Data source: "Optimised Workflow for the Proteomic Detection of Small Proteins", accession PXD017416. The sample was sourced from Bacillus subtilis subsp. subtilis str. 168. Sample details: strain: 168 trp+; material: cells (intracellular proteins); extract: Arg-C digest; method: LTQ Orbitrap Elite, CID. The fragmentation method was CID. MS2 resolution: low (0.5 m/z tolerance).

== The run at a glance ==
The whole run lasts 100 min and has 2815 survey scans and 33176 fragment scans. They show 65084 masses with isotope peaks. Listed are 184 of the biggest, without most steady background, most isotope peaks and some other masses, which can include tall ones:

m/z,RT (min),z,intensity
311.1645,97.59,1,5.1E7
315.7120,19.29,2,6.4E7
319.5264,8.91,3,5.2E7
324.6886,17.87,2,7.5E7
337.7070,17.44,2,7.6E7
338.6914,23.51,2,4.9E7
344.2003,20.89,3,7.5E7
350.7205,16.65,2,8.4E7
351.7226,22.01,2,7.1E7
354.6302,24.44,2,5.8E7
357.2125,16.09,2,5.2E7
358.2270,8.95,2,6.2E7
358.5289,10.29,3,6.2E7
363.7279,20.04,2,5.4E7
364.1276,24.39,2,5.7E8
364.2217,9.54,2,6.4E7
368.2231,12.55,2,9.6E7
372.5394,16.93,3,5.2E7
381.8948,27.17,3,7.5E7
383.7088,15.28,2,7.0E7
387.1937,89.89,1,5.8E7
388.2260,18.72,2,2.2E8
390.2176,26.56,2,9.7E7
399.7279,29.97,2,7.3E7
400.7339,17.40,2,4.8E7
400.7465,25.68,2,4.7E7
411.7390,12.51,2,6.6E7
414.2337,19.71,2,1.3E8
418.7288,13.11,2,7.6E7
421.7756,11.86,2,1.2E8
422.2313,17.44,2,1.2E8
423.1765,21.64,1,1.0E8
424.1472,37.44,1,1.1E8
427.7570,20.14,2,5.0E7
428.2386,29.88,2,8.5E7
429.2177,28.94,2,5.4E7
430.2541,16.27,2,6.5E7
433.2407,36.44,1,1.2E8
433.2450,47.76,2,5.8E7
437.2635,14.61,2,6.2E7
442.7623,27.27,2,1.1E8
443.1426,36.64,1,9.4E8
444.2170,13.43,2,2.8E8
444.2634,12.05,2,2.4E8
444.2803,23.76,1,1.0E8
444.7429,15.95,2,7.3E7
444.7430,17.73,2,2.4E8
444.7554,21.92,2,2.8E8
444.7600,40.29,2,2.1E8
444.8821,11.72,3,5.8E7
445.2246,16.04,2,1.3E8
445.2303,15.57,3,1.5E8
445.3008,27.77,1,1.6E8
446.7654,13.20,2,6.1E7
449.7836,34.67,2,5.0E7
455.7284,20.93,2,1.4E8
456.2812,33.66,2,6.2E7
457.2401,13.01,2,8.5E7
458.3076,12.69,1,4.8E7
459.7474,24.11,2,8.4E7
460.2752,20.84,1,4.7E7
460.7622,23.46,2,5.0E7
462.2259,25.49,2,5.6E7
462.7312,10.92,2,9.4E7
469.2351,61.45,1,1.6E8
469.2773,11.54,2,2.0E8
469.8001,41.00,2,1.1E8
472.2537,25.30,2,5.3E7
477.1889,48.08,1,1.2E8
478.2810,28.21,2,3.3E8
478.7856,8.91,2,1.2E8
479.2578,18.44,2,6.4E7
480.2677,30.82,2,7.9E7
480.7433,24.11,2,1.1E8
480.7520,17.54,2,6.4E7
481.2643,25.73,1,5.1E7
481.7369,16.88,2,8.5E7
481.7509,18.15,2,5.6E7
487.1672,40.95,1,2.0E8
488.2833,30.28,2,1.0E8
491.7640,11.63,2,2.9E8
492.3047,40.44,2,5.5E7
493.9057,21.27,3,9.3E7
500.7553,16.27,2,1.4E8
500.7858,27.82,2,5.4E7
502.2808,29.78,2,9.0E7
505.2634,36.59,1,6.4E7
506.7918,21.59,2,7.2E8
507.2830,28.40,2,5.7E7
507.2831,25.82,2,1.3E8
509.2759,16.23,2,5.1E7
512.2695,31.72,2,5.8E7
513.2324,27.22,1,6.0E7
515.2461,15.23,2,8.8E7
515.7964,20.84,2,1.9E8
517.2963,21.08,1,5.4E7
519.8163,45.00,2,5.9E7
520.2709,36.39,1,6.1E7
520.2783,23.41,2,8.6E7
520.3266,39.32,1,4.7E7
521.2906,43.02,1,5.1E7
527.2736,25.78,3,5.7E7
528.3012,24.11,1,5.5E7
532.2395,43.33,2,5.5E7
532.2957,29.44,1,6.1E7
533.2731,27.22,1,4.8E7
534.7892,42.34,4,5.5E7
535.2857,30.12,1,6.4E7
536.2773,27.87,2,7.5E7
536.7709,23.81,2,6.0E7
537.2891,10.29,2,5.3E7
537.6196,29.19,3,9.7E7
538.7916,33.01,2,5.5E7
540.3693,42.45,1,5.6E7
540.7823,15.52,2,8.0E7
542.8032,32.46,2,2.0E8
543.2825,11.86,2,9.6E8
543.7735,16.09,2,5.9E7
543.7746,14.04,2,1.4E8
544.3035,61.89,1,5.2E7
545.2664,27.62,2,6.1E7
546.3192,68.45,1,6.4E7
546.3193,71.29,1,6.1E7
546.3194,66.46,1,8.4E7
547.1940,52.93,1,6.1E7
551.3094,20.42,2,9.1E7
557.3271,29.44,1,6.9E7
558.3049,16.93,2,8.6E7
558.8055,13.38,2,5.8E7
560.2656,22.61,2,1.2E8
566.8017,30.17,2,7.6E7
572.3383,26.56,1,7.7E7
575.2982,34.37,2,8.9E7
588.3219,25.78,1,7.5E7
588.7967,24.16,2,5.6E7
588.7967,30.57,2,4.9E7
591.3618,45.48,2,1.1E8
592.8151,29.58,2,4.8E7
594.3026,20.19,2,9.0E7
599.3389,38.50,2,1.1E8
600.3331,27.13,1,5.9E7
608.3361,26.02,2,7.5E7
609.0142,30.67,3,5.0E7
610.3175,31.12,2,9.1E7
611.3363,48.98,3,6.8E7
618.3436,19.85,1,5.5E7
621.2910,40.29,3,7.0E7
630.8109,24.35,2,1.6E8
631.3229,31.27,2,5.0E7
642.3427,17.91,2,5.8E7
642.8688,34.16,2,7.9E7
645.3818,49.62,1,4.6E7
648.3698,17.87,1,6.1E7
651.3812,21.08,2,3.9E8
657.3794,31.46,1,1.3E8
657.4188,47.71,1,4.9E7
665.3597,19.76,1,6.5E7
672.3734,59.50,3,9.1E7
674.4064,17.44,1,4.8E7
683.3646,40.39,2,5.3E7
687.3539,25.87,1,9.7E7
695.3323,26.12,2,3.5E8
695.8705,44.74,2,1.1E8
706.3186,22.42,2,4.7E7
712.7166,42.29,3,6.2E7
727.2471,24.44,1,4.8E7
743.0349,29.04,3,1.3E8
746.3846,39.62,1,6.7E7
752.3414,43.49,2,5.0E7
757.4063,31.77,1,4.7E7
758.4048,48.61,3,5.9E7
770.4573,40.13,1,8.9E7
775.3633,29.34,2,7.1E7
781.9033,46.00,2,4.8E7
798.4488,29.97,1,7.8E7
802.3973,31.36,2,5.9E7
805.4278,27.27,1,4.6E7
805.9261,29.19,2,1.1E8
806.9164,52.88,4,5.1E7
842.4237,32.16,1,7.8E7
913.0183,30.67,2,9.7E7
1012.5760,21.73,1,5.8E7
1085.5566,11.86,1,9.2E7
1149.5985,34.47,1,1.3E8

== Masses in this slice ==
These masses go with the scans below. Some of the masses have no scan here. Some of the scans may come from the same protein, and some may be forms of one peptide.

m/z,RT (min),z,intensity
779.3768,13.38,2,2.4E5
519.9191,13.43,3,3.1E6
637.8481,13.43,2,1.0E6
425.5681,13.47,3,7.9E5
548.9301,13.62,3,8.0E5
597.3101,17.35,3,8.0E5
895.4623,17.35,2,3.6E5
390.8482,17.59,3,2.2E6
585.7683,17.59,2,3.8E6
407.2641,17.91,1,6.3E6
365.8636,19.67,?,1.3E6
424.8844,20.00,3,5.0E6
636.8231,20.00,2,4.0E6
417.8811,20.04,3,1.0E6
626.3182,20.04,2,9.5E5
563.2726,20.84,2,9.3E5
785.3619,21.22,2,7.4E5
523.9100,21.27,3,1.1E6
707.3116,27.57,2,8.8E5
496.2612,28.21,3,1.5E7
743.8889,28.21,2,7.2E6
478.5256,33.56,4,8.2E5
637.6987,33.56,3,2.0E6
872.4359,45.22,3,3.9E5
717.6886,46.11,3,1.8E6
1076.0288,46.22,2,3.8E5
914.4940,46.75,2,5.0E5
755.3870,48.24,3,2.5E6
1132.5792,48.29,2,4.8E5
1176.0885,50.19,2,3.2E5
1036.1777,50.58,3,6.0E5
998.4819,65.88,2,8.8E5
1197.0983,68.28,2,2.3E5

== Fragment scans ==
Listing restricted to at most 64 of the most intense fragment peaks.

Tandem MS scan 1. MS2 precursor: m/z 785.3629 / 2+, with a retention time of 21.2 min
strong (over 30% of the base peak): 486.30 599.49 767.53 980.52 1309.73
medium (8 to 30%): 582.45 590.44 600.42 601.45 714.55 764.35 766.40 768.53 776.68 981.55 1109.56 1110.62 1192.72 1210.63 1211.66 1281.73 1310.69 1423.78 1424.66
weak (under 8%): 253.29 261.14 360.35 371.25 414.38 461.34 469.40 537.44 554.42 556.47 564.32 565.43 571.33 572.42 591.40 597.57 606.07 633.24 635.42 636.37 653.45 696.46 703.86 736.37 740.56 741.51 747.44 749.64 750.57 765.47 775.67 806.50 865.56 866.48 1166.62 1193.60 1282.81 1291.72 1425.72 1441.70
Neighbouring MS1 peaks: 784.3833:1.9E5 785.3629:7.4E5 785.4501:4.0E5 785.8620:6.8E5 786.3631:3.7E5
Explained peaks: y2+ +NK (261.14), y3+ +V (360.35), y4+ +T (461.34), y5+ +E (590.44), y7+ +TD (806.50), b4+ (564.32), b5+ +A (635.42), b6+ +E (764.35), b7+ +T (865.56), b8+ +D (980.52), b9+ +E (1109.56), b10+ +T (1210.63), b11+ +V (1309.73), b12+ +N (1423.78), y5-H2O+ (572.42), b6-NH3+ (747.44), b10-H2O+ (1192.72), b11-H2O+ (1291.72), a11+ (1281.73), prec-H2O++ (776.68), y5+ isotope (591.40), b5+ isotope (636.37), b6+ isotope (765.47), b7+ isotope (866.48), b8+ isotope (981.55), b9+ isotope (1110.62), b10+ isotope (1211.66), b11+ isotope (1310.69), b12+ isotope (1424.66)
Peptide candidates: {"REMFAETDETVNK": "confident"}
From: Triosephosphate isomerase (tpiA, P27876)

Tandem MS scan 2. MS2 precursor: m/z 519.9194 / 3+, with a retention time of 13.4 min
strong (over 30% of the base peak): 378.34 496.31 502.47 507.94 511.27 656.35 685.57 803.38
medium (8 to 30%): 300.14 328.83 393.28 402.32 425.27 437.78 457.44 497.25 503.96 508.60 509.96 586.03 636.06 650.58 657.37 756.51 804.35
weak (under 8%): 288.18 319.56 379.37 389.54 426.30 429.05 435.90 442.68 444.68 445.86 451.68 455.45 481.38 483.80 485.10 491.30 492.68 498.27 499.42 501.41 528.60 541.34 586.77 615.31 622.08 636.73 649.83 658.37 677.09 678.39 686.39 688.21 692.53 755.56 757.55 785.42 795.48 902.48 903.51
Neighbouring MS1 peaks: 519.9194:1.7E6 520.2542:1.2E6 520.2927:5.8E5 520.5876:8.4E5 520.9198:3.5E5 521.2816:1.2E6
Explained peaks: y2+ +IR (288.18), y3+ +H (425.27), y4+ +A (496.31), y5+ +C[+57.0215] (656.35), y6++ +V (378.34), y7++ +D (435.90), y10++ +DAN (586.03), y11++ +K (649.83), y12++ +A (685.57), y12+++ (457.44), b7+ (688.21), b8+ +D (803.38), b8++ (402.32), b9+ +V (902.48), b12++ +C[+57.0215]AH (636.06), b13++ +I (692.53), b8-H2O++ (393.28), y5++ or y8+++ (328.83), y3+ isotope (426.30), y4+ isotope (497.25), y5+ isotope (657.37), b8+ isotope (804.35), b9+ isotope (903.51)
Peptide candidates: {"STAKDANDVC[+57.0215]AHIR": "confident"}
From: Triosephosphate isomerase (tpiA, P27876)

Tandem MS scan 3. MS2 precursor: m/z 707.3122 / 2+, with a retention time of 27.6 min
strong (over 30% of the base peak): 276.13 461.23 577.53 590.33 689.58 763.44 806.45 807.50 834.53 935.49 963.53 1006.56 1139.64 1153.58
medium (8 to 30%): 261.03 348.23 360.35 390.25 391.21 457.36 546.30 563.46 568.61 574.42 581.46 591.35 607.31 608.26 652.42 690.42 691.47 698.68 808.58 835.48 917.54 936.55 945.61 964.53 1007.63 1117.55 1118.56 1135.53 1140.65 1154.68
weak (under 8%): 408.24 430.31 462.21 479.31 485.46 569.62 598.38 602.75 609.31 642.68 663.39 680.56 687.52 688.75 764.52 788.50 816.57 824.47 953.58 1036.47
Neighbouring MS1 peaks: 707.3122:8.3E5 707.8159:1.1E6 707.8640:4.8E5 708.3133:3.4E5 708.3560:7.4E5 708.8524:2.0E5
Against scan 1, the neutral mass is about 156.10 Da lighter. Recurring here: scan 1's y3+, y5+ and y7+. Moved by the same mass: that scan's b4+ to 408.24 (b3+ here), b5+ to 479.31 (b4+ here), b6+ to 608.26 (b5+ here), b8+ to 824.47 (b7+ here), b9+ to 953.58 (b8+ here).
Explained peaks: y3+ +VNK (360.35), y5+ +ET (590.33), y7+ +TD (806.45), y8+ +E (935.49), y9+ +A (1006.56), y10+ +F (1153.58), y10++ (577.53), b3+ +EMF (408.24), b4+ +A (479.31), b5+ +E (608.26), b7+ +TD (824.47), b8+ +E (953.58), y6-H2O+ (687.52), y7-H2O+ (788.50), y8-H2O+ (917.54), b3-H2O+ (390.25), b9-H2O+ (1036.47), b2+ or y2+ (261.03), y4+ or b4-H2O+ (461.23), b10-H2O+ or y10-H2O+ (1135.53), prec-H2O++ (698.68), b3-H2O+ isotope (391.21), y5+ isotope (591.35), y7+ isotope (807.50), y8+ isotope (936.55), y9+ isotope (1007.63), y10+ isotope (1154.68)
Peptide candidates: {"EMFAETDETVNK": "confident"}
From: Triosephosphate isomerase (tpiA, P27876)

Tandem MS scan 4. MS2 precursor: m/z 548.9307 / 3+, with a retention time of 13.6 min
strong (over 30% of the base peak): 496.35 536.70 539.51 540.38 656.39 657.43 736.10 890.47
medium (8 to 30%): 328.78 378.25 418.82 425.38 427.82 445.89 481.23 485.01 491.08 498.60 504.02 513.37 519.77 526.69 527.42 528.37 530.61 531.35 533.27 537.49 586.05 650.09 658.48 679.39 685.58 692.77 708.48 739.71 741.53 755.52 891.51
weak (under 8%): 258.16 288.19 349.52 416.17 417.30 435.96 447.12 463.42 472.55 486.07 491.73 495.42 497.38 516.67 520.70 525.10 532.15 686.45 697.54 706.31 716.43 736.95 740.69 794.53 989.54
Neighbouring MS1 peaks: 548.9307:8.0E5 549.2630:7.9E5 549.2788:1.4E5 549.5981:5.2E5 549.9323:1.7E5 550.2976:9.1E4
Relative to scan 2, this peptide measures about 87.03 Da heavier. Shared peaks include that scan's y3+, y4+, y5+, y6++, y7++, y10++, y11++ and y12++. Shifted by that mass, divided by the ion's charge: scan 2's b8+ to 890.47 (b9+ here), b8++ to 445.89 (b9++ here), b9+ to 989.54 (b10+ here), b12++ to 679.39 (b13++ here).
Explained peaks: y2+ +IR (288.19), y3+ +H (425.38), y4+ +A (496.35), y5+ +C[+57.0215] (656.39), y6+ +V (755.52), y6++ (378.25), y7++ +D (435.96), y9++ +AN (528.37), y10++ +D (586.05), y11++ +K (650.09), y12++ +A (685.58), b9+ (890.47), b9++ (445.89), b10+ +V (989.54), b10++ (495.42), b13++ +C[+57.0215]AH (679.39), b3-H2O+ (258.16), y13+++ or b14+++ (491.08), y13++ or b14++ (736.10), y4+ isotope (497.38), y5+ isotope (657.43), b9+ isotope (891.51)
Peptide candidates: {"SSTAKDANDVC[+57.0215]AHIR": "confident"}
From: Triosephosphate isomerase (tpiA, P27876)

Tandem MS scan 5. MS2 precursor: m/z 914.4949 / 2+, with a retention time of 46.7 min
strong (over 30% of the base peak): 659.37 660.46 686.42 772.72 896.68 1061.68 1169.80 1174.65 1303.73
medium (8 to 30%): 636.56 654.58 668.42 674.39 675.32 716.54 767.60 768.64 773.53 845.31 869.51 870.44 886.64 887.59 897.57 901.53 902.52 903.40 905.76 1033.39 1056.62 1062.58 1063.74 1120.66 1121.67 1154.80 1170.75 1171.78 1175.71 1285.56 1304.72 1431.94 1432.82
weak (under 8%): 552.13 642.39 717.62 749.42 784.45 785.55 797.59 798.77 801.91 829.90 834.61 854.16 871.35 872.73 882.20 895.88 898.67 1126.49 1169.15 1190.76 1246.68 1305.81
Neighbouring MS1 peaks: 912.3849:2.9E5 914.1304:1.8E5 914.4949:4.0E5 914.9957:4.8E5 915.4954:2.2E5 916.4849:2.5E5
Explained peaks: y5+ (659.37), y7+ +EL (901.53), y8+ +C[+57.0215] (1061.68), y9+ +L (1174.65), y10+ +E (1303.73), y11+ +K (1431.94), y11++ (716.54), b6+ (654.58), b7+ +L (767.60), b9+ +C[+57.0215]E (1056.62), b10+ +L (1169.80), y5-NH3+ (642.39), b6-H2O+ (636.56), prec-H2O++ (905.76), y5+ isotope (660.46), y7+ isotope (902.52), y8+ isotope (1062.58), b10+ isotope (1170.75), y9+ isotope (1175.71), y10+ isotope (1304.72), y11+ isotope (1432.82)
Peptide candidates: {"GLIIKELC[+57.0215]ELPSNWR": "confident"}
From: Carbamoyl phosphate synthase pyrimidine-specific small chain (pyrAA, P25993)

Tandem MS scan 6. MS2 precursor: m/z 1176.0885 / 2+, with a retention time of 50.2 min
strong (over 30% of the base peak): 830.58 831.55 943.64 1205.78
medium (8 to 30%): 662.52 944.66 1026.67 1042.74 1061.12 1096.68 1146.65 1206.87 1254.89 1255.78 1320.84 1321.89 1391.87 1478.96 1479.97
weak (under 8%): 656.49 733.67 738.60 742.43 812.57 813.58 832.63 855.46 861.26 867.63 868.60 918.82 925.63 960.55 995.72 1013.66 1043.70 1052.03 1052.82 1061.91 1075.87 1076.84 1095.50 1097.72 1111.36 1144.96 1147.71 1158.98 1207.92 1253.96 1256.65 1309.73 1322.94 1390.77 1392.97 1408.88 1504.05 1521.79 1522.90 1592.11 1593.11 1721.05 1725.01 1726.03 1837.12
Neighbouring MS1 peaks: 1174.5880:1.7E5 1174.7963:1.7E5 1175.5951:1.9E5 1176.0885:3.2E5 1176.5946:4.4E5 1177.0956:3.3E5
Explained peaks: y5+ (662.52), y6+ +A (733.67), y7+ +P (830.58), y8+ +I (943.64), y9+ +V (1042.74), y10+ +Y (1205.78), y11+ +D (1320.84), y12+ +A (1391.87), y13+ +S (1478.96), y14+ +L (1592.11), y15+ +E (1721.05), y15++ (861.26), y18++ +SED (1026.67), b9+ (960.55), b11+ +AD (1146.65), b12+ +Y (1309.73), b13+ +V (1408.88), b14+ +I (1521.79), y7-H2O+ (812.57), y7-NH3+ (813.58), y8-H2O+ (925.63), b7-H2O+ (742.43), b8-H2O+ (855.46), b10-H2O+ (1013.66), b13-H2O+ (1390.77), y7+ isotope (831.55), y8+ isotope (944.66), y9+ isotope (1043.70), b11+ isotope (1147.71), y10+ isotope (1206.87), y12+ isotope (1392.97), y13+ isotope (1479.97), b14+ isotope (1522.90), y14+ isotope (1593.11)
Peptide candidates: {"SLVSEDELSADYVIPAPFDKR": "confident"}
From: Bifunctional malic/malolactic enzyme (ytsJ, O34962)

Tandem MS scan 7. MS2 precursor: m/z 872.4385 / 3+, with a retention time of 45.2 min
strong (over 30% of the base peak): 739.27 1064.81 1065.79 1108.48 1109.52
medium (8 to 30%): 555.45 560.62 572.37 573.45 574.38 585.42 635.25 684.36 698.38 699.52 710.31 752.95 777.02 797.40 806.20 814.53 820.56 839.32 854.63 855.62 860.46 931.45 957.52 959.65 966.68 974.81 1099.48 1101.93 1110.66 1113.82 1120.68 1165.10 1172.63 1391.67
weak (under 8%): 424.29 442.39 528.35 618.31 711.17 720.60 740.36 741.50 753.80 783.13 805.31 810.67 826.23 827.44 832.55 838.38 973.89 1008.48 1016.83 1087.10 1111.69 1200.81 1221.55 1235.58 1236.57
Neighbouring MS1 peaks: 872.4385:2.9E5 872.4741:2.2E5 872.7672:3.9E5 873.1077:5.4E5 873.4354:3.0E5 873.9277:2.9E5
Explained peaks: y4+ (528.35), y6+ +IG (698.38), y7+ +V (797.40), y8+ +C[+57.0215] (957.52), y9+ +Y (1120.68), y10+ +D (1235.58), y10++ (618.31), y12+ +GV (1391.67), y13++ +L (752.95), y14++ +D (810.67), y16++ +LK (931.45), y17++ +A (966.68), y19++ +PV (1064.81), y19+++ (710.31), y20++ +S (1108.48), y20+++ (739.27), y21++ +I (1165.10), y21+++ (777.02), b7+ (684.36), b18++ (959.65), y5+ or b6+ (585.42), y6+ isotope (699.52)
Peptide candidates: {"TGEISPVALKDLGVDYC[+57.0215]VIGHSER": "confident"}
From: Triosephosphate isomerase (tpiA, P27876)

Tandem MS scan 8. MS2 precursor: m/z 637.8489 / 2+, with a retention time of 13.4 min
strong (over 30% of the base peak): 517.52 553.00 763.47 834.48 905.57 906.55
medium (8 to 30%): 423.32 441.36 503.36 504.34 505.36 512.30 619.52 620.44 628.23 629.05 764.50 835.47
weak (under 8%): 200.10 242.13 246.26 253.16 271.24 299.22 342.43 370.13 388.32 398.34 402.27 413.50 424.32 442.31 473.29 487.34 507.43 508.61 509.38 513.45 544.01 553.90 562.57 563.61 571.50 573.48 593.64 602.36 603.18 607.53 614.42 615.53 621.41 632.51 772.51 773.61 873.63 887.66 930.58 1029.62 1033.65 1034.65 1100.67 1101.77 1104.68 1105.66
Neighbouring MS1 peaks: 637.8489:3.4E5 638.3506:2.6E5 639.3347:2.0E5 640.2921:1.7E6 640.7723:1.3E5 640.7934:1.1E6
Explained peaks: y2+ +AR (246.26), y4+ +GV (402.27), y5+ +T (503.36), y6+ +E (632.51), y7+ +M (763.47), y8+ +A (834.48), y9+ +A (905.57), y10+ +K (1033.65), y10++ (517.52), y11+ +A (1104.68), y11++ (553.00), y12++ +V (602.36), b3+ +AVA (242.13), b5+ +KA (441.36), b6+ +A (512.30), b8+ +ME (772.51), b9+ +T (873.63), b10+ +G (930.58), b11+ +V (1029.62), b12+ +A (1100.67), y6-H2O+ (614.42), b5-H2O+ (423.32), prec-H2O++ (629.05), b5+ isotope (442.31), y5+ isotope (504.34), b6+ isotope (513.45), y7+ isotope (764.50), b8+ isotope (773.61), y8+ isotope (835.47), y9+ isotope (906.55), y10+ isotope (1034.65), y11+ isotope (1105.66)
Peptide candidates: {"AVAKAAMETGVAR": "confident"}
From: Bifunctional malic/malolactic enzyme (ytsJ, O34962)

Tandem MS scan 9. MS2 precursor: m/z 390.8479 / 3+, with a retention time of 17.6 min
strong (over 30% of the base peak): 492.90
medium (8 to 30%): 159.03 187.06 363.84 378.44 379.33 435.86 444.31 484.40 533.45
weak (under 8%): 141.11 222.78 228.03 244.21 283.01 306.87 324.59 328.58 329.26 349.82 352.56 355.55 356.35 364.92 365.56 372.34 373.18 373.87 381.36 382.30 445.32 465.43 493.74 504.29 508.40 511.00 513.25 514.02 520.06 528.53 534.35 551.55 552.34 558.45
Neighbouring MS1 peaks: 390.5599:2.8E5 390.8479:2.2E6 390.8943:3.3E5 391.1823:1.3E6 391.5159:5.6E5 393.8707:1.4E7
Explained peaks: y6++ (378.44), y7++ +D (435.86), y8++ +N (492.90), b2+ +DA (187.06), b7++ (373.87), b3-H2O+ (283.01), a2+ (159.03)
Peptide candidates: {"DANDVC[+57.0215]AHIR": "confident"}
From: Triosephosphate isomerase (tpiA, P27876)

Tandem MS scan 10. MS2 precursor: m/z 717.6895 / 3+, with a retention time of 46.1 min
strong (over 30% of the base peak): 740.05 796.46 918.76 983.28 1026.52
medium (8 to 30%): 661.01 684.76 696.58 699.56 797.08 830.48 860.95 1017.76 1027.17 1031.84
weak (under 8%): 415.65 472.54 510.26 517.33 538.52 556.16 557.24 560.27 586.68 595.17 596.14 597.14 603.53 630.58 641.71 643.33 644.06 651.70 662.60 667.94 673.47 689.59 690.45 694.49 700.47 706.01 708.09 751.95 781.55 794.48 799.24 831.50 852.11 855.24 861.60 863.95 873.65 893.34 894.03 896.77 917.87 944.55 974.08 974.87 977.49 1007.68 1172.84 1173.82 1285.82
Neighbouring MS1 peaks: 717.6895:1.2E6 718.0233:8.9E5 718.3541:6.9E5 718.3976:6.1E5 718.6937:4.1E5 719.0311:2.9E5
Relative to scan 6, the neutral mass is about 200.12 Da lighter. Recurring here: that scan's y7+, y15++ and y18++.
Explained peaks: y7+ (830.48), y10++ +YVI (603.53), y11++ +D (661.01), y12++ +A (696.58), y13++ +S (740.05), y14++ +L (796.46), y15++ +E (860.95), y16++ +D (918.76), y17++ +E (983.28), y18++ +S (1026.52), y18+++ (684.76), b5+ (560.27), b6+ +L (673.47), y18-H2O++ (1017.76)
Peptide candidates: {"VSEDELSADYVIPAPFDKR": "confident"}
From: Bifunctional malic/malolactic enzyme (ytsJ, O34962)

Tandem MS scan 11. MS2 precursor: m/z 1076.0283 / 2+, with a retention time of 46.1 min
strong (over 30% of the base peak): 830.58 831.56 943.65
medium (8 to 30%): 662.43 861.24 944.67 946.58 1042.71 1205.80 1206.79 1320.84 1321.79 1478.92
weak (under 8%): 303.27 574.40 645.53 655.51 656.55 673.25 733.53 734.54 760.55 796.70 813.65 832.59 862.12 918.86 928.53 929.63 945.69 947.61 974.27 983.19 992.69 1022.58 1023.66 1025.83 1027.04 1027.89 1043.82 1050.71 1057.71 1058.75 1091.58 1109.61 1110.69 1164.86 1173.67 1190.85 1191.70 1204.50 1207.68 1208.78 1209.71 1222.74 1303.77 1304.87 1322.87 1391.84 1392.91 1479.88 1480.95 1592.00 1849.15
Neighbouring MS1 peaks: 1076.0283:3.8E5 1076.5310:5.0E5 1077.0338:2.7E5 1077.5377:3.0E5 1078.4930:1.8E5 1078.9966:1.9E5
The same neutral mass as scan 10, in a different charge state and at about the same time. Shared peaks include that scan's y7+, y14++, y15++ and y17++.
Explained peaks: y2+ +KR (303.27), y5+ +PFD (662.43), y6+ +A (733.53), y7+ +P (830.58), y8+ +I (943.65), y9+ +V (1042.71), y10+ +Y (1205.80), y11+ +D (1320.84), y12+ +A (1391.84), y13+ +S (1478.92), y14+ +L (1592.00), y14++ (796.70), y15++ +E (861.24), y17++ +ED (983.19), b7+ (760.55), b9+ +AD (946.58), b10+ +Y (1109.61), b11+ +V (1208.78), b12+ +I (1321.79), b6-H2O+ (655.51), b9-H2O+ (928.53), b10-H2O+ (1091.58), y6+ isotope (734.54), y8+ isotope (944.67), b9+ isotope (947.61), y9+ isotope (1043.82), b10+ isotope (1110.69), y10+ isotope (1206.79), b11+ isotope (1209.71), b12+ isotope (1322.87), y12+ isotope (1392.91), y13+ isotope (1479.88)
Peptide candidates: {"VSEDELSADYVIPAPFDKR": "confident"}
From: Bifunctional malic/malolactic enzyme (ytsJ, O34962)

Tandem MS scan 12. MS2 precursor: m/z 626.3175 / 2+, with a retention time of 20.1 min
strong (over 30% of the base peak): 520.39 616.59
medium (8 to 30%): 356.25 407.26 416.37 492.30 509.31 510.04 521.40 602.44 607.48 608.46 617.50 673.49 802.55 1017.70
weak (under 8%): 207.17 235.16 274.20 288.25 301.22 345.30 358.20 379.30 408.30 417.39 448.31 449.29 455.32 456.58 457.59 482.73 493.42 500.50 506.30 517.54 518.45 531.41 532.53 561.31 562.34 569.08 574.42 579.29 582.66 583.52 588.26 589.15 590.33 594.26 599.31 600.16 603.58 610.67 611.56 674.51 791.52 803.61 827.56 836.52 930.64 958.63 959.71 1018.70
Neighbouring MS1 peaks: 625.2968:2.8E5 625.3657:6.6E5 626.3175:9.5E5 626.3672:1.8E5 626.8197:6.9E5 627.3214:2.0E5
Explained peaks: y2+ +LR (288.25), y3+ +K (416.37), y4+ +D (531.41), y5+ +A (602.44), y6+ +A (673.49), y7+ +E (802.55), y8+ +Q (930.64), y9+ +S (1017.70), y9++ (509.31), b2+ +SF (235.16), b5+ +SQE (579.29), b8+ +AAD (836.52), b5-H2O+ (561.31), a2+ (207.17), y3+ isotope (417.39), y4+ isotope (532.53), y5+ isotope (603.58), y6+ isotope (674.51), y7+ isotope (803.61), y9+ isotope (1018.70)
Peptide candidates: {"SFSQEAADKLR": "confident"}
From: Triosephosphate isomerase (tpiA, P27876)

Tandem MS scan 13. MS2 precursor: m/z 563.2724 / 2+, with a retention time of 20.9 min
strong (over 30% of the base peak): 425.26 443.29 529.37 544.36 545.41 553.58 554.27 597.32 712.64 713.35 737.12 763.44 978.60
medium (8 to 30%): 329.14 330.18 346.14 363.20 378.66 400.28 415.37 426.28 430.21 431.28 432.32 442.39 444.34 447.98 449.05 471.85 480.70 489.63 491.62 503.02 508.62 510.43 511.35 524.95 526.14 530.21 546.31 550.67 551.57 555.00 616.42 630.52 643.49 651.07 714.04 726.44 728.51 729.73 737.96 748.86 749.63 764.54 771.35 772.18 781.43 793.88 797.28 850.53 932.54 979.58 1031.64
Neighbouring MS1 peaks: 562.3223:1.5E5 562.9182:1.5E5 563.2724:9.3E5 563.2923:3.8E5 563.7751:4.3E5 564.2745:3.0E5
Explained peaks: y3+ +SQE (363.20), y4+ +F (510.43), y5+ +S (597.32), y6+ +E (726.44), y7+ +A (797.28), b3+ +KTV (329.14), b4+ +A (400.28), b5+ +E (529.37), b6+ +S (616.42), b7+ +F (763.44), b8+ +S (850.53), b9+ +Q (978.60), y3-NH3+ (346.14), b5-H2O+ (511.35), prec-H2O++ (554.27), b5+ isotope (530.21), b7+ isotope (764.54), b9+ isotope (979.58)
Peptide candidates: {"KTVAESFSQE": "confident"}
From: Triosephosphate isomerase (tpiA, P27876)

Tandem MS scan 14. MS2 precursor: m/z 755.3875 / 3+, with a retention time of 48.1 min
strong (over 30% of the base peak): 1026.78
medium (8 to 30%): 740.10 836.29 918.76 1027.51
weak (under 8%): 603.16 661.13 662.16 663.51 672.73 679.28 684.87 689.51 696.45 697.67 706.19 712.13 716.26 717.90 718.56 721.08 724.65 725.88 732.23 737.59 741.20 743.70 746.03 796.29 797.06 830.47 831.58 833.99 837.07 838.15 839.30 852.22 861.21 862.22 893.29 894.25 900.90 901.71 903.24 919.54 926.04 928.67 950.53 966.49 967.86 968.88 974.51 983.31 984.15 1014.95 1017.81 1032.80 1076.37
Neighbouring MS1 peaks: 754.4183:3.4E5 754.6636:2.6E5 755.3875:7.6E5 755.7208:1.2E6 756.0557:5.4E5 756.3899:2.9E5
Compared with scan 6, this peptide measures about 87.02 Da lighter. Recurring here: scan 6's y7+, y15++ and y18++.
Explained peaks: y7+ (830.47), y12++ (696.45), y13++ +S (740.10), y15++ +EL (861.21), y16++ +D (918.76), y17++ +E (983.31), y18++ +S (1026.78), y19++ +V (1076.37), y7+ isotope (831.58)
Peptide candidates: {"LVSEDELSADYVIPAPFDKR": "confident"}
From: Bifunctional malic/malolactic enzyme (ytsJ, O34962)

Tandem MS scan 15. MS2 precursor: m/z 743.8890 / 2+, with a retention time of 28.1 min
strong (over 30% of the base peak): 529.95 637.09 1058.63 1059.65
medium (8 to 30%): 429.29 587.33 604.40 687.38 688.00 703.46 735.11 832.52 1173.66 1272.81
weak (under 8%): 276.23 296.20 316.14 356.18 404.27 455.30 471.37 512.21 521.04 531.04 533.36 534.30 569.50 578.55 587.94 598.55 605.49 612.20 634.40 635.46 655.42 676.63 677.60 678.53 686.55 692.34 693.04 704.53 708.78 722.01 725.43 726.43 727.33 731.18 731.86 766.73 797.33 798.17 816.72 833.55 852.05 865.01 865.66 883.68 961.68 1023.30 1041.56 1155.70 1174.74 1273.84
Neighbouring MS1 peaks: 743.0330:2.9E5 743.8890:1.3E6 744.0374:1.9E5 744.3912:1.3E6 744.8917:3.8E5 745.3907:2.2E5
Explained peaks: y2+ +TR (276.23), y3+ +K (404.27), y4+ +E (533.36), y5+ +A (604.40), y6+ +V (703.46), y7+ +E (832.52), y8+ +E (961.68), y9+ +P (1058.63), y9++ (529.95), y10+ +D (1173.66), y11+ +V (1272.81), y11++ (637.09), y12++ +T (687.38), b4+ (429.29), b6+ +PE (655.42), b3-H2O+ (296.20), y5-NH3+ or y10++ (587.33), prec-H2O++ (735.11), y4+ isotope (534.30), y5+ isotope (605.49), y6+ isotope (704.53), y7+ isotope (833.55), y9+ isotope (1059.65), y10+ isotope (1174.74), y11+ isotope (1273.84)
Peptide candidates: {"ITVDPEEVAEKTR": "confident"}
From: Bifunctional malic/malolactic enzyme (ytsJ, O34962)

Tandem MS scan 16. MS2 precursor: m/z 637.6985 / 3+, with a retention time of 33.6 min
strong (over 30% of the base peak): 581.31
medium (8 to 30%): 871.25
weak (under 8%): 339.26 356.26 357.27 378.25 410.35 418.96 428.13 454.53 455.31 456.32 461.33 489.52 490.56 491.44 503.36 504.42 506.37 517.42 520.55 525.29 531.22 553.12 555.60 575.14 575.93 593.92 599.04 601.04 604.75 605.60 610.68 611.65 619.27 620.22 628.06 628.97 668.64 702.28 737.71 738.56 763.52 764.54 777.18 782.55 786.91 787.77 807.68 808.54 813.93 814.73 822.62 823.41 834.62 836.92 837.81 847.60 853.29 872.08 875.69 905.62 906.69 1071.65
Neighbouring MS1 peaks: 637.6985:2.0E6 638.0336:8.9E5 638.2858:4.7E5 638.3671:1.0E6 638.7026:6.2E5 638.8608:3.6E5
Compared with scan 8, the neutral mass is about 636.39 Da heavier. Shared peaks include that scan's y5+, y7+, y8+ and y9+. Shifted by that mass, divided by the ion's charge: scan 8's y11++ to 871.25 (y18++ here).
Explained peaks: y5+ (503.36), y7+ +ME (763.52), y8+ +A (834.62), y9+ +A (905.62), y14++ (702.28), y15++ +A (737.71), y17++ +AV (822.62), y18++ +P (871.25), y18+++ (581.31), b9+ (807.68), b6-H2O+ (491.44), y5+ isotope (504.42), y7+ isotope (764.54), b9+ isotope (808.54), y9+ isotope (906.69)
Peptide candidates: {"VAPAVAKAVAKAAMETGVAR": "confident"}
From: Bifunctional malic/malolactic enzyme (ytsJ, O34962)

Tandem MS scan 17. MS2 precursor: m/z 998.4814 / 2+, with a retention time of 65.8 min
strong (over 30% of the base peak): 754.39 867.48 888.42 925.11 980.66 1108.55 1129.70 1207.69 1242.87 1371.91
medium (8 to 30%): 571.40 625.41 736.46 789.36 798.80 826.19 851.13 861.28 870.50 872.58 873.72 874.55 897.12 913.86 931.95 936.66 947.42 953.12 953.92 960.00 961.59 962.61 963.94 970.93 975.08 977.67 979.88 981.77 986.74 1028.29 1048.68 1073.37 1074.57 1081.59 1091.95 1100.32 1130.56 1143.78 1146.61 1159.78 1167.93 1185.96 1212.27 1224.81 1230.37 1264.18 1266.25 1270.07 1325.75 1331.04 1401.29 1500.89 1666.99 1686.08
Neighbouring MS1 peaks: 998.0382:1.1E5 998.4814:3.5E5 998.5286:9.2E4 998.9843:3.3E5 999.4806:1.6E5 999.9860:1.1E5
Explained peaks: y6+ (754.39), y7+ +L (867.48), y8+ +L (980.66), y9+ +Q (1108.55), y10+ +V (1207.69), y14+ (1666.99), b7+ (789.36), b8+ +V (888.42), b10+ +QL (1129.70), b11+ +L (1242.87), b12+ +E (1371.91), b13+ +E (1500.89), b15+ +GQ (1686.08), y6-H2O+ (736.46), b8-H2O+ (870.50), b11-H2O+ (1224.81), y5+ or b6-NH3+ (625.41), y8+ isotope (981.77), b10+ isotope (1130.56)
Peptide candidates: {"SLEPQSFVQLLEEGQYE": "confident"}
From: Triosephosphate isomerase (tpiA, P27876)

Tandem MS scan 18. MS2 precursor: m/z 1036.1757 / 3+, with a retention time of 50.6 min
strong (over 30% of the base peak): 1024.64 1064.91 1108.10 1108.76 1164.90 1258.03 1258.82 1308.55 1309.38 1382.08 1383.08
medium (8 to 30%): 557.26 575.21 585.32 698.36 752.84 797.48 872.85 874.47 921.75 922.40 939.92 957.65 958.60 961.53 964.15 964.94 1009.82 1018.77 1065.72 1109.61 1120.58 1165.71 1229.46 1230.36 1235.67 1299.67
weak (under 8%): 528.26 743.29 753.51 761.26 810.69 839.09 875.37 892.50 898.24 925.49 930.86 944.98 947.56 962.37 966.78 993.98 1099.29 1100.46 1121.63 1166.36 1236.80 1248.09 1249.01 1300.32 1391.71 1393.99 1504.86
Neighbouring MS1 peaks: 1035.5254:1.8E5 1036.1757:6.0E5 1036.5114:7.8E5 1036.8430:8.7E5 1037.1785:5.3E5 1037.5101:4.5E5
Relative to scan 7, this peptide measures about 491.21 Da heavier. The peaks in common include that scan's y10+, y12+, y13++, y14++, y17++, y19++, y20++ and y21++.
Explained peaks: y4+ (528.26), y5+ +G (585.32), y6+ +I (698.36), y7+ +V (797.48), y9+ +YC[+57.0215] (1120.58), y10+ +D (1235.67), y12+ +GV (1391.71), y13+ +L (1504.86), y13++ (752.84), y14++ +D (810.69), y16++ +LK (930.86), y17++ +A (966.78), y19++ +PV (1064.91), y20++ +S (1108.10), y21++ +I (1164.90), y22++ +E (1229.46), y23++ +G (1258.03), y23+++ (839.09), y24++ +T (1308.55), y24+++ (872.85), y25++ +F (1382.08), y25+++ (921.75), b9+ (892.50), b20++ (993.98), y20-H2O++ (1099.29), b6-H2O+ (575.21), b8-H2O+ (761.26), b10-H2O+ (961.53), y15++ or b9-H2O+ (874.47), y8+ or y17-H2O++ (957.65), b10-H2O+ isotope (962.37), y9+ isotope (1121.63), y10+ isotope (1236.80)
Peptide candidates: {"ESGAFTGEISPVALKDLGVDYC[+57.0215]VIGHSER": "confident"}
From: Triosephosphate isomerase (tpiA, P27876)

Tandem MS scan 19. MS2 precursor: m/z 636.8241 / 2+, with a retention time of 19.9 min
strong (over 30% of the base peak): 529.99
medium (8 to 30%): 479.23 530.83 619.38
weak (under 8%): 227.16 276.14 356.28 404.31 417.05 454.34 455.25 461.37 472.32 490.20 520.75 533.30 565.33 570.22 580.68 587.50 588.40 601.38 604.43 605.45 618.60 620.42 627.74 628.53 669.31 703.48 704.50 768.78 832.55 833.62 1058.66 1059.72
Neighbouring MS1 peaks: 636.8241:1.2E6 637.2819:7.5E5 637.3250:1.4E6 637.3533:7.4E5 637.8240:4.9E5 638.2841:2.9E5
Relative to scan 15, this peptide measures about 214.13 Da lighter. Shared peaks include scan 15's y3+, y4+, y5+, y6+, y7+, y9+ and y9++.
Explained peaks: y3+ +KTR (404.31), y4+ +E (533.30), y5+ +A (604.43), y6+ +V (703.48), y7+ +E (832.55), y7++ (417.05), y9+ +PE (1058.66), y9++ (529.99), b5+ (570.22), y8-H2O++ (472.32), prec-H2O++ (627.74), y5+ isotope (605.45), y6+ isotope (704.50), y7+ isotope (833.62), y9+ isotope (1059.72)
Peptide candidates: {"VDPEEVAEKTR": "confident"}
From: Bifunctional malic/malolactic enzyme (ytsJ, O34962)

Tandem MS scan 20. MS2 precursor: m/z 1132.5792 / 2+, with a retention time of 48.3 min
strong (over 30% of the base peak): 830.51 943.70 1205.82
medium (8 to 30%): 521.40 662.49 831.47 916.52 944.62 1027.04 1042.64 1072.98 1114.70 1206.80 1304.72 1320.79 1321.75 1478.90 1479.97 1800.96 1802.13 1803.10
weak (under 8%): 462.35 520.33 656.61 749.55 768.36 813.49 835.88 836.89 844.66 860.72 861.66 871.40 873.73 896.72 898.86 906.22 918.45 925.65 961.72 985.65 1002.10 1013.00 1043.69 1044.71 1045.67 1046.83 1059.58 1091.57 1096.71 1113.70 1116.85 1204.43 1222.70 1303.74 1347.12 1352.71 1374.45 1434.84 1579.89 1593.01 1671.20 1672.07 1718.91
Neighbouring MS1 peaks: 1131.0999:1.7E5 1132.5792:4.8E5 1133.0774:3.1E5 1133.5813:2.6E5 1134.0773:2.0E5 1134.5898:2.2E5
Against scan 6, the neutral mass is about 87.02 Da lighter. Recurring here: scan 6's y5+, y7+, y8+, y9+, y10+, y11+ and y13+. Moved by the same mass: that scan's b11+ to 1059.58 (b10+ here), b12+ to 1222.70 (b11+ here), b13+ to 1321.75 (b12+ here), b14+ to 1434.84 (b13+ here).
Explained peaks: y5+ (662.49), y7+ +PA (830.51), y8+ +I (943.70), y9+ +V (1042.64), y10+ +Y (1205.82), y11+ +D (1320.79), y13+ +SA (1478.90), b9+ (944.62), b10+ +D (1059.58), b11+ +Y (1222.70), b12+ +V (1321.75), b13+ +I (1434.84), b19++ (1045.67), y7-NH3+ (813.49), y8-H2O+ (925.65), b7-H2O+ (768.36), b12-NH3+ (1304.72), a9+ (916.52), y7+ isotope (831.47), y9+ isotope (1043.69), y10+ isotope (1206.80), y13+ isotope (1479.97)
Peptide candidates: {"LVSEDELSADYVIPAPFDKR": "confident"}
From: Bifunctional malic/malolactic enzyme (ytsJ, O34962)

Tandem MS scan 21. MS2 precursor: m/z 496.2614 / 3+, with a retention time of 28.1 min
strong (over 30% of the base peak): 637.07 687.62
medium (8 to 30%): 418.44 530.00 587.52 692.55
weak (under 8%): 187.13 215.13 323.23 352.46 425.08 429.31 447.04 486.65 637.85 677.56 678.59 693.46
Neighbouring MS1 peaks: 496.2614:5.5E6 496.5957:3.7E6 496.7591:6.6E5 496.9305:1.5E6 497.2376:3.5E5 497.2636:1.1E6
The same neutral mass as scan 15, in a different charge state and at about the same time. The peaks in common include that scan's y9++, y11++ and y12++.
Explained peaks: y9++ (530.00), y10++ +D (587.52), y11++ +V (637.07), y12++ +T (687.62), b2+ +IT (215.13), a2+ (187.13)
Peptide candidates: {"ITVDPEEVAEKTR": "probable"}
From: Bifunctional malic/malolactic enzyme (ytsJ, O34962)

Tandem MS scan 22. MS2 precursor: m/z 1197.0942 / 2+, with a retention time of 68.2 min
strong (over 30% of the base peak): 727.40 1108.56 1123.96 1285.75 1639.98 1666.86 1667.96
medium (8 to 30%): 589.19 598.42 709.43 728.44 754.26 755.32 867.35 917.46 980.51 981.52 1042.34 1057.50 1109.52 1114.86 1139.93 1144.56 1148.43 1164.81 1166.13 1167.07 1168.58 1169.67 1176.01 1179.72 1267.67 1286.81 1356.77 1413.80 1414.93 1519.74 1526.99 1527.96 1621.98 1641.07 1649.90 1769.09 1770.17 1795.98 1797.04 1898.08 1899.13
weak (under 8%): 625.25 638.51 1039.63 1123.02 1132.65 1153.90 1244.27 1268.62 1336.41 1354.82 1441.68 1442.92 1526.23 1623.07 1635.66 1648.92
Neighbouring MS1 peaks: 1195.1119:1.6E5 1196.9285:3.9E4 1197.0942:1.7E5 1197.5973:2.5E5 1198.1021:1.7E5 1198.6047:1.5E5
Relative to scan 17, this peptide measures about 397.23 Da heavier. The peaks in common include that scan's y6+, y7+, y8+, y9+ and y14+. Shifted by that mass: that scan's b8+ to 1285.75 (b13+ here), b10+ to 1526.99 (b15+ here), b11+ to 1639.98 (b16+ here), b12+ to 1769.09 (b17+ here), b13+ to 1898.08 (b18+ here).
Explained peaks: y5+ (625.25), y6+ +E (754.26), y7+ +L (867.35), y8+ +L (980.51), y9+ +Q (1108.56), y11+ +FV (1354.82), y12+ +S (1441.68), y14+ +PQ (1666.86), y15+ +E (1795.98), b7+ (598.42), b8+ +E (727.40), b11+ +PQS (1039.63), b13+ +FV (1285.75), b14+ +Q (1413.80), b15+ +L (1526.99), b16+ +L (1639.98), b17+ +E (1769.09), b18+ +E (1898.08), y14-H2O+ (1648.92), y14-NH3+ (1649.90), b8-H2O+ (709.43), b12-H2O+ (1168.58), b13-H2O+ (1267.67), b16-H2O+ (1621.98), b8+ isotope (728.44), y6+ isotope (755.32), y8+ isotope (981.52), y9+ isotope (1109.52), b13+ isotope (1286.81), b14+ isotope (1414.93), b15+ isotope (1527.96), b16+ isotope (1641.07), y14+ isotope (1667.96), b17+ isotope (1770.17), y15+ isotope (1797.04), b18+ isotope (1899.13)
Peptide candidates: {"LVGGASLEPQSFVQLLEEGQYE": "probable"}
From: Triosephosphate isomerase (tpiA, P27876)

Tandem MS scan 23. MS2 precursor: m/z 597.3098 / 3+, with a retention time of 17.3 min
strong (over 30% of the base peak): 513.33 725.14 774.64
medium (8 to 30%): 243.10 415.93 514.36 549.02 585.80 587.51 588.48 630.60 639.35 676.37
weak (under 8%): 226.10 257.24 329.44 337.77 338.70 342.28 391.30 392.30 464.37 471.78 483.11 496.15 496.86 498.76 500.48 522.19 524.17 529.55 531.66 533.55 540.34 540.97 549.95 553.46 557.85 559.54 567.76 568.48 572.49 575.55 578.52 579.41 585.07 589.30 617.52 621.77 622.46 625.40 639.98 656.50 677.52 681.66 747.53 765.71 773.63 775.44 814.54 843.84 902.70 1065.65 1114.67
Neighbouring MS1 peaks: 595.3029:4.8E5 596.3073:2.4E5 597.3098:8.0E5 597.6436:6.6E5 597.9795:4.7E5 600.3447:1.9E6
Explained peaks: y5+ (513.33), y6+ +Y (676.37), y7+ +A (747.53), y12++ (617.52), y14++ +SQ (725.14), y15++ +V (774.64), b2+ +NQ (243.10), b3+ +V (342.28), b6+ +SQV (656.50), b8+ +SA (814.54), b9++ +K (471.78), b11+ +TA (1114.67), b11++ (557.85), b2-NH3+ (226.10), b11-H2O++ (549.02), b12-H2O++ (630.60), b12++ or b6-NH3+ (639.35), y5+ isotope (514.36), y6+ isotope (677.52)
Peptide candidates: {"NQVSQVSAKTAYPSPGR": "confident"}
From: Carbamoyl phosphate synthase pyrimidine-specific small chain (pyrAA, P25993)

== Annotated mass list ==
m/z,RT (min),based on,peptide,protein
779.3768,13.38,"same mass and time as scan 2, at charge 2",STAKDANDVC[+57.0215]AHIR,tpiA
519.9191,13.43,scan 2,STAKDANDVC[+57.0215]AHIR,tpiA
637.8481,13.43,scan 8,AVAKAAMETGVAR,ytsJ
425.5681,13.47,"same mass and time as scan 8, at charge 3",AVAKAAMETGVAR,ytsJ
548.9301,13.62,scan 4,SSTAKDANDVC[+57.0215]AHIR,tpiA
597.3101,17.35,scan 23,NQVSQVSAKTAYPSPGR,pyrAA
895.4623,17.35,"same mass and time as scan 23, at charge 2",NQVSQVSAKTAYPSPGR,pyrAA
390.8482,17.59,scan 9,DANDVC[+57.0215]AHIR,tpiA
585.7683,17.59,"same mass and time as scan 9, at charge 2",DANDVC[+57.0215]AHIR,tpiA
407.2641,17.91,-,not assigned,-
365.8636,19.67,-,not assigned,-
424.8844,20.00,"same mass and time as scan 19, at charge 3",VDPEEVAEKTR,ytsJ
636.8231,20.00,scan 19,VDPEEVAEKTR,ytsJ
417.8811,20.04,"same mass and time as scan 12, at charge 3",SFSQEAADKLR,tpiA
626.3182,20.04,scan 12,SFSQEAADKLR,tpiA
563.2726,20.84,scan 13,KTVAESFSQE,tpiA
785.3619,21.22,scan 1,REMFAETDETVNK,tpiA
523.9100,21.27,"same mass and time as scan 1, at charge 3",REMFAETDETVNK,tpiA
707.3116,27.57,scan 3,EMFAETDETVNK,tpiA
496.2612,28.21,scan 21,ITVDPEEVAEKTR,ytsJ
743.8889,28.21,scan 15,ITVDPEEVAEKTR,ytsJ
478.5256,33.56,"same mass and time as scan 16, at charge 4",VAPAVAKAVAKAAMETGVAR,ytsJ
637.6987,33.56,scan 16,VAPAVAKAVAKAAMETGVAR,ytsJ
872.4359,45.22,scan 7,TGEISPVALKDLGVDYC[+57.0215]VIGHSER,tpiA
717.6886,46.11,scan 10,VSEDELSADYVIPAPFDKR,ytsJ
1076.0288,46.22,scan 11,VSEDELSADYVIPAPFDKR,ytsJ
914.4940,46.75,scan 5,GLIIKELC[+57.0215]ELPSNWR,pyrAA
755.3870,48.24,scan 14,LVSEDELSADYVIPAPFDKR,ytsJ
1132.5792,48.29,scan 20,LVSEDELSADYVIPAPFDKR,ytsJ
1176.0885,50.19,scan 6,SLVSEDELSADYVIPAPFDKR,ytsJ
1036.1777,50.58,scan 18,ESGAFTGEISPVALKDLGVDYC[+57.0215]VIGHSER,tpiA
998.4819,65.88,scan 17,SLEPQSFVQLLEEGQYE,tpiA
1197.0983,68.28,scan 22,LVGGASLEPQSFVQLLEEGQYE,tpiA

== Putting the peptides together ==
- Scans 1, 2, 3, 4, 7, 9, 12, 13, 17, 18 and 22: 11 peptides of Triosephosphate isomerase (tpiA, P27876). These scans cover residues 70-111, 177-207 and 232-253 of its 253 residues.
- Scans 5 and 23: 2 peptides of Carbamoyl phosphate synthase pyrimidine-specific small chain (pyrAA, P25993). These scans cover residues 77-91 and 152-168 of its 364 residues.
- Scans 6, 8, 10, 11, 14, 15, 16, 19, 20 and 21: 7 peptides of Bifunctional malic/malolactic enzyme (ytsJ, O34962). These scans cover residues 350-403 of its 410 residues.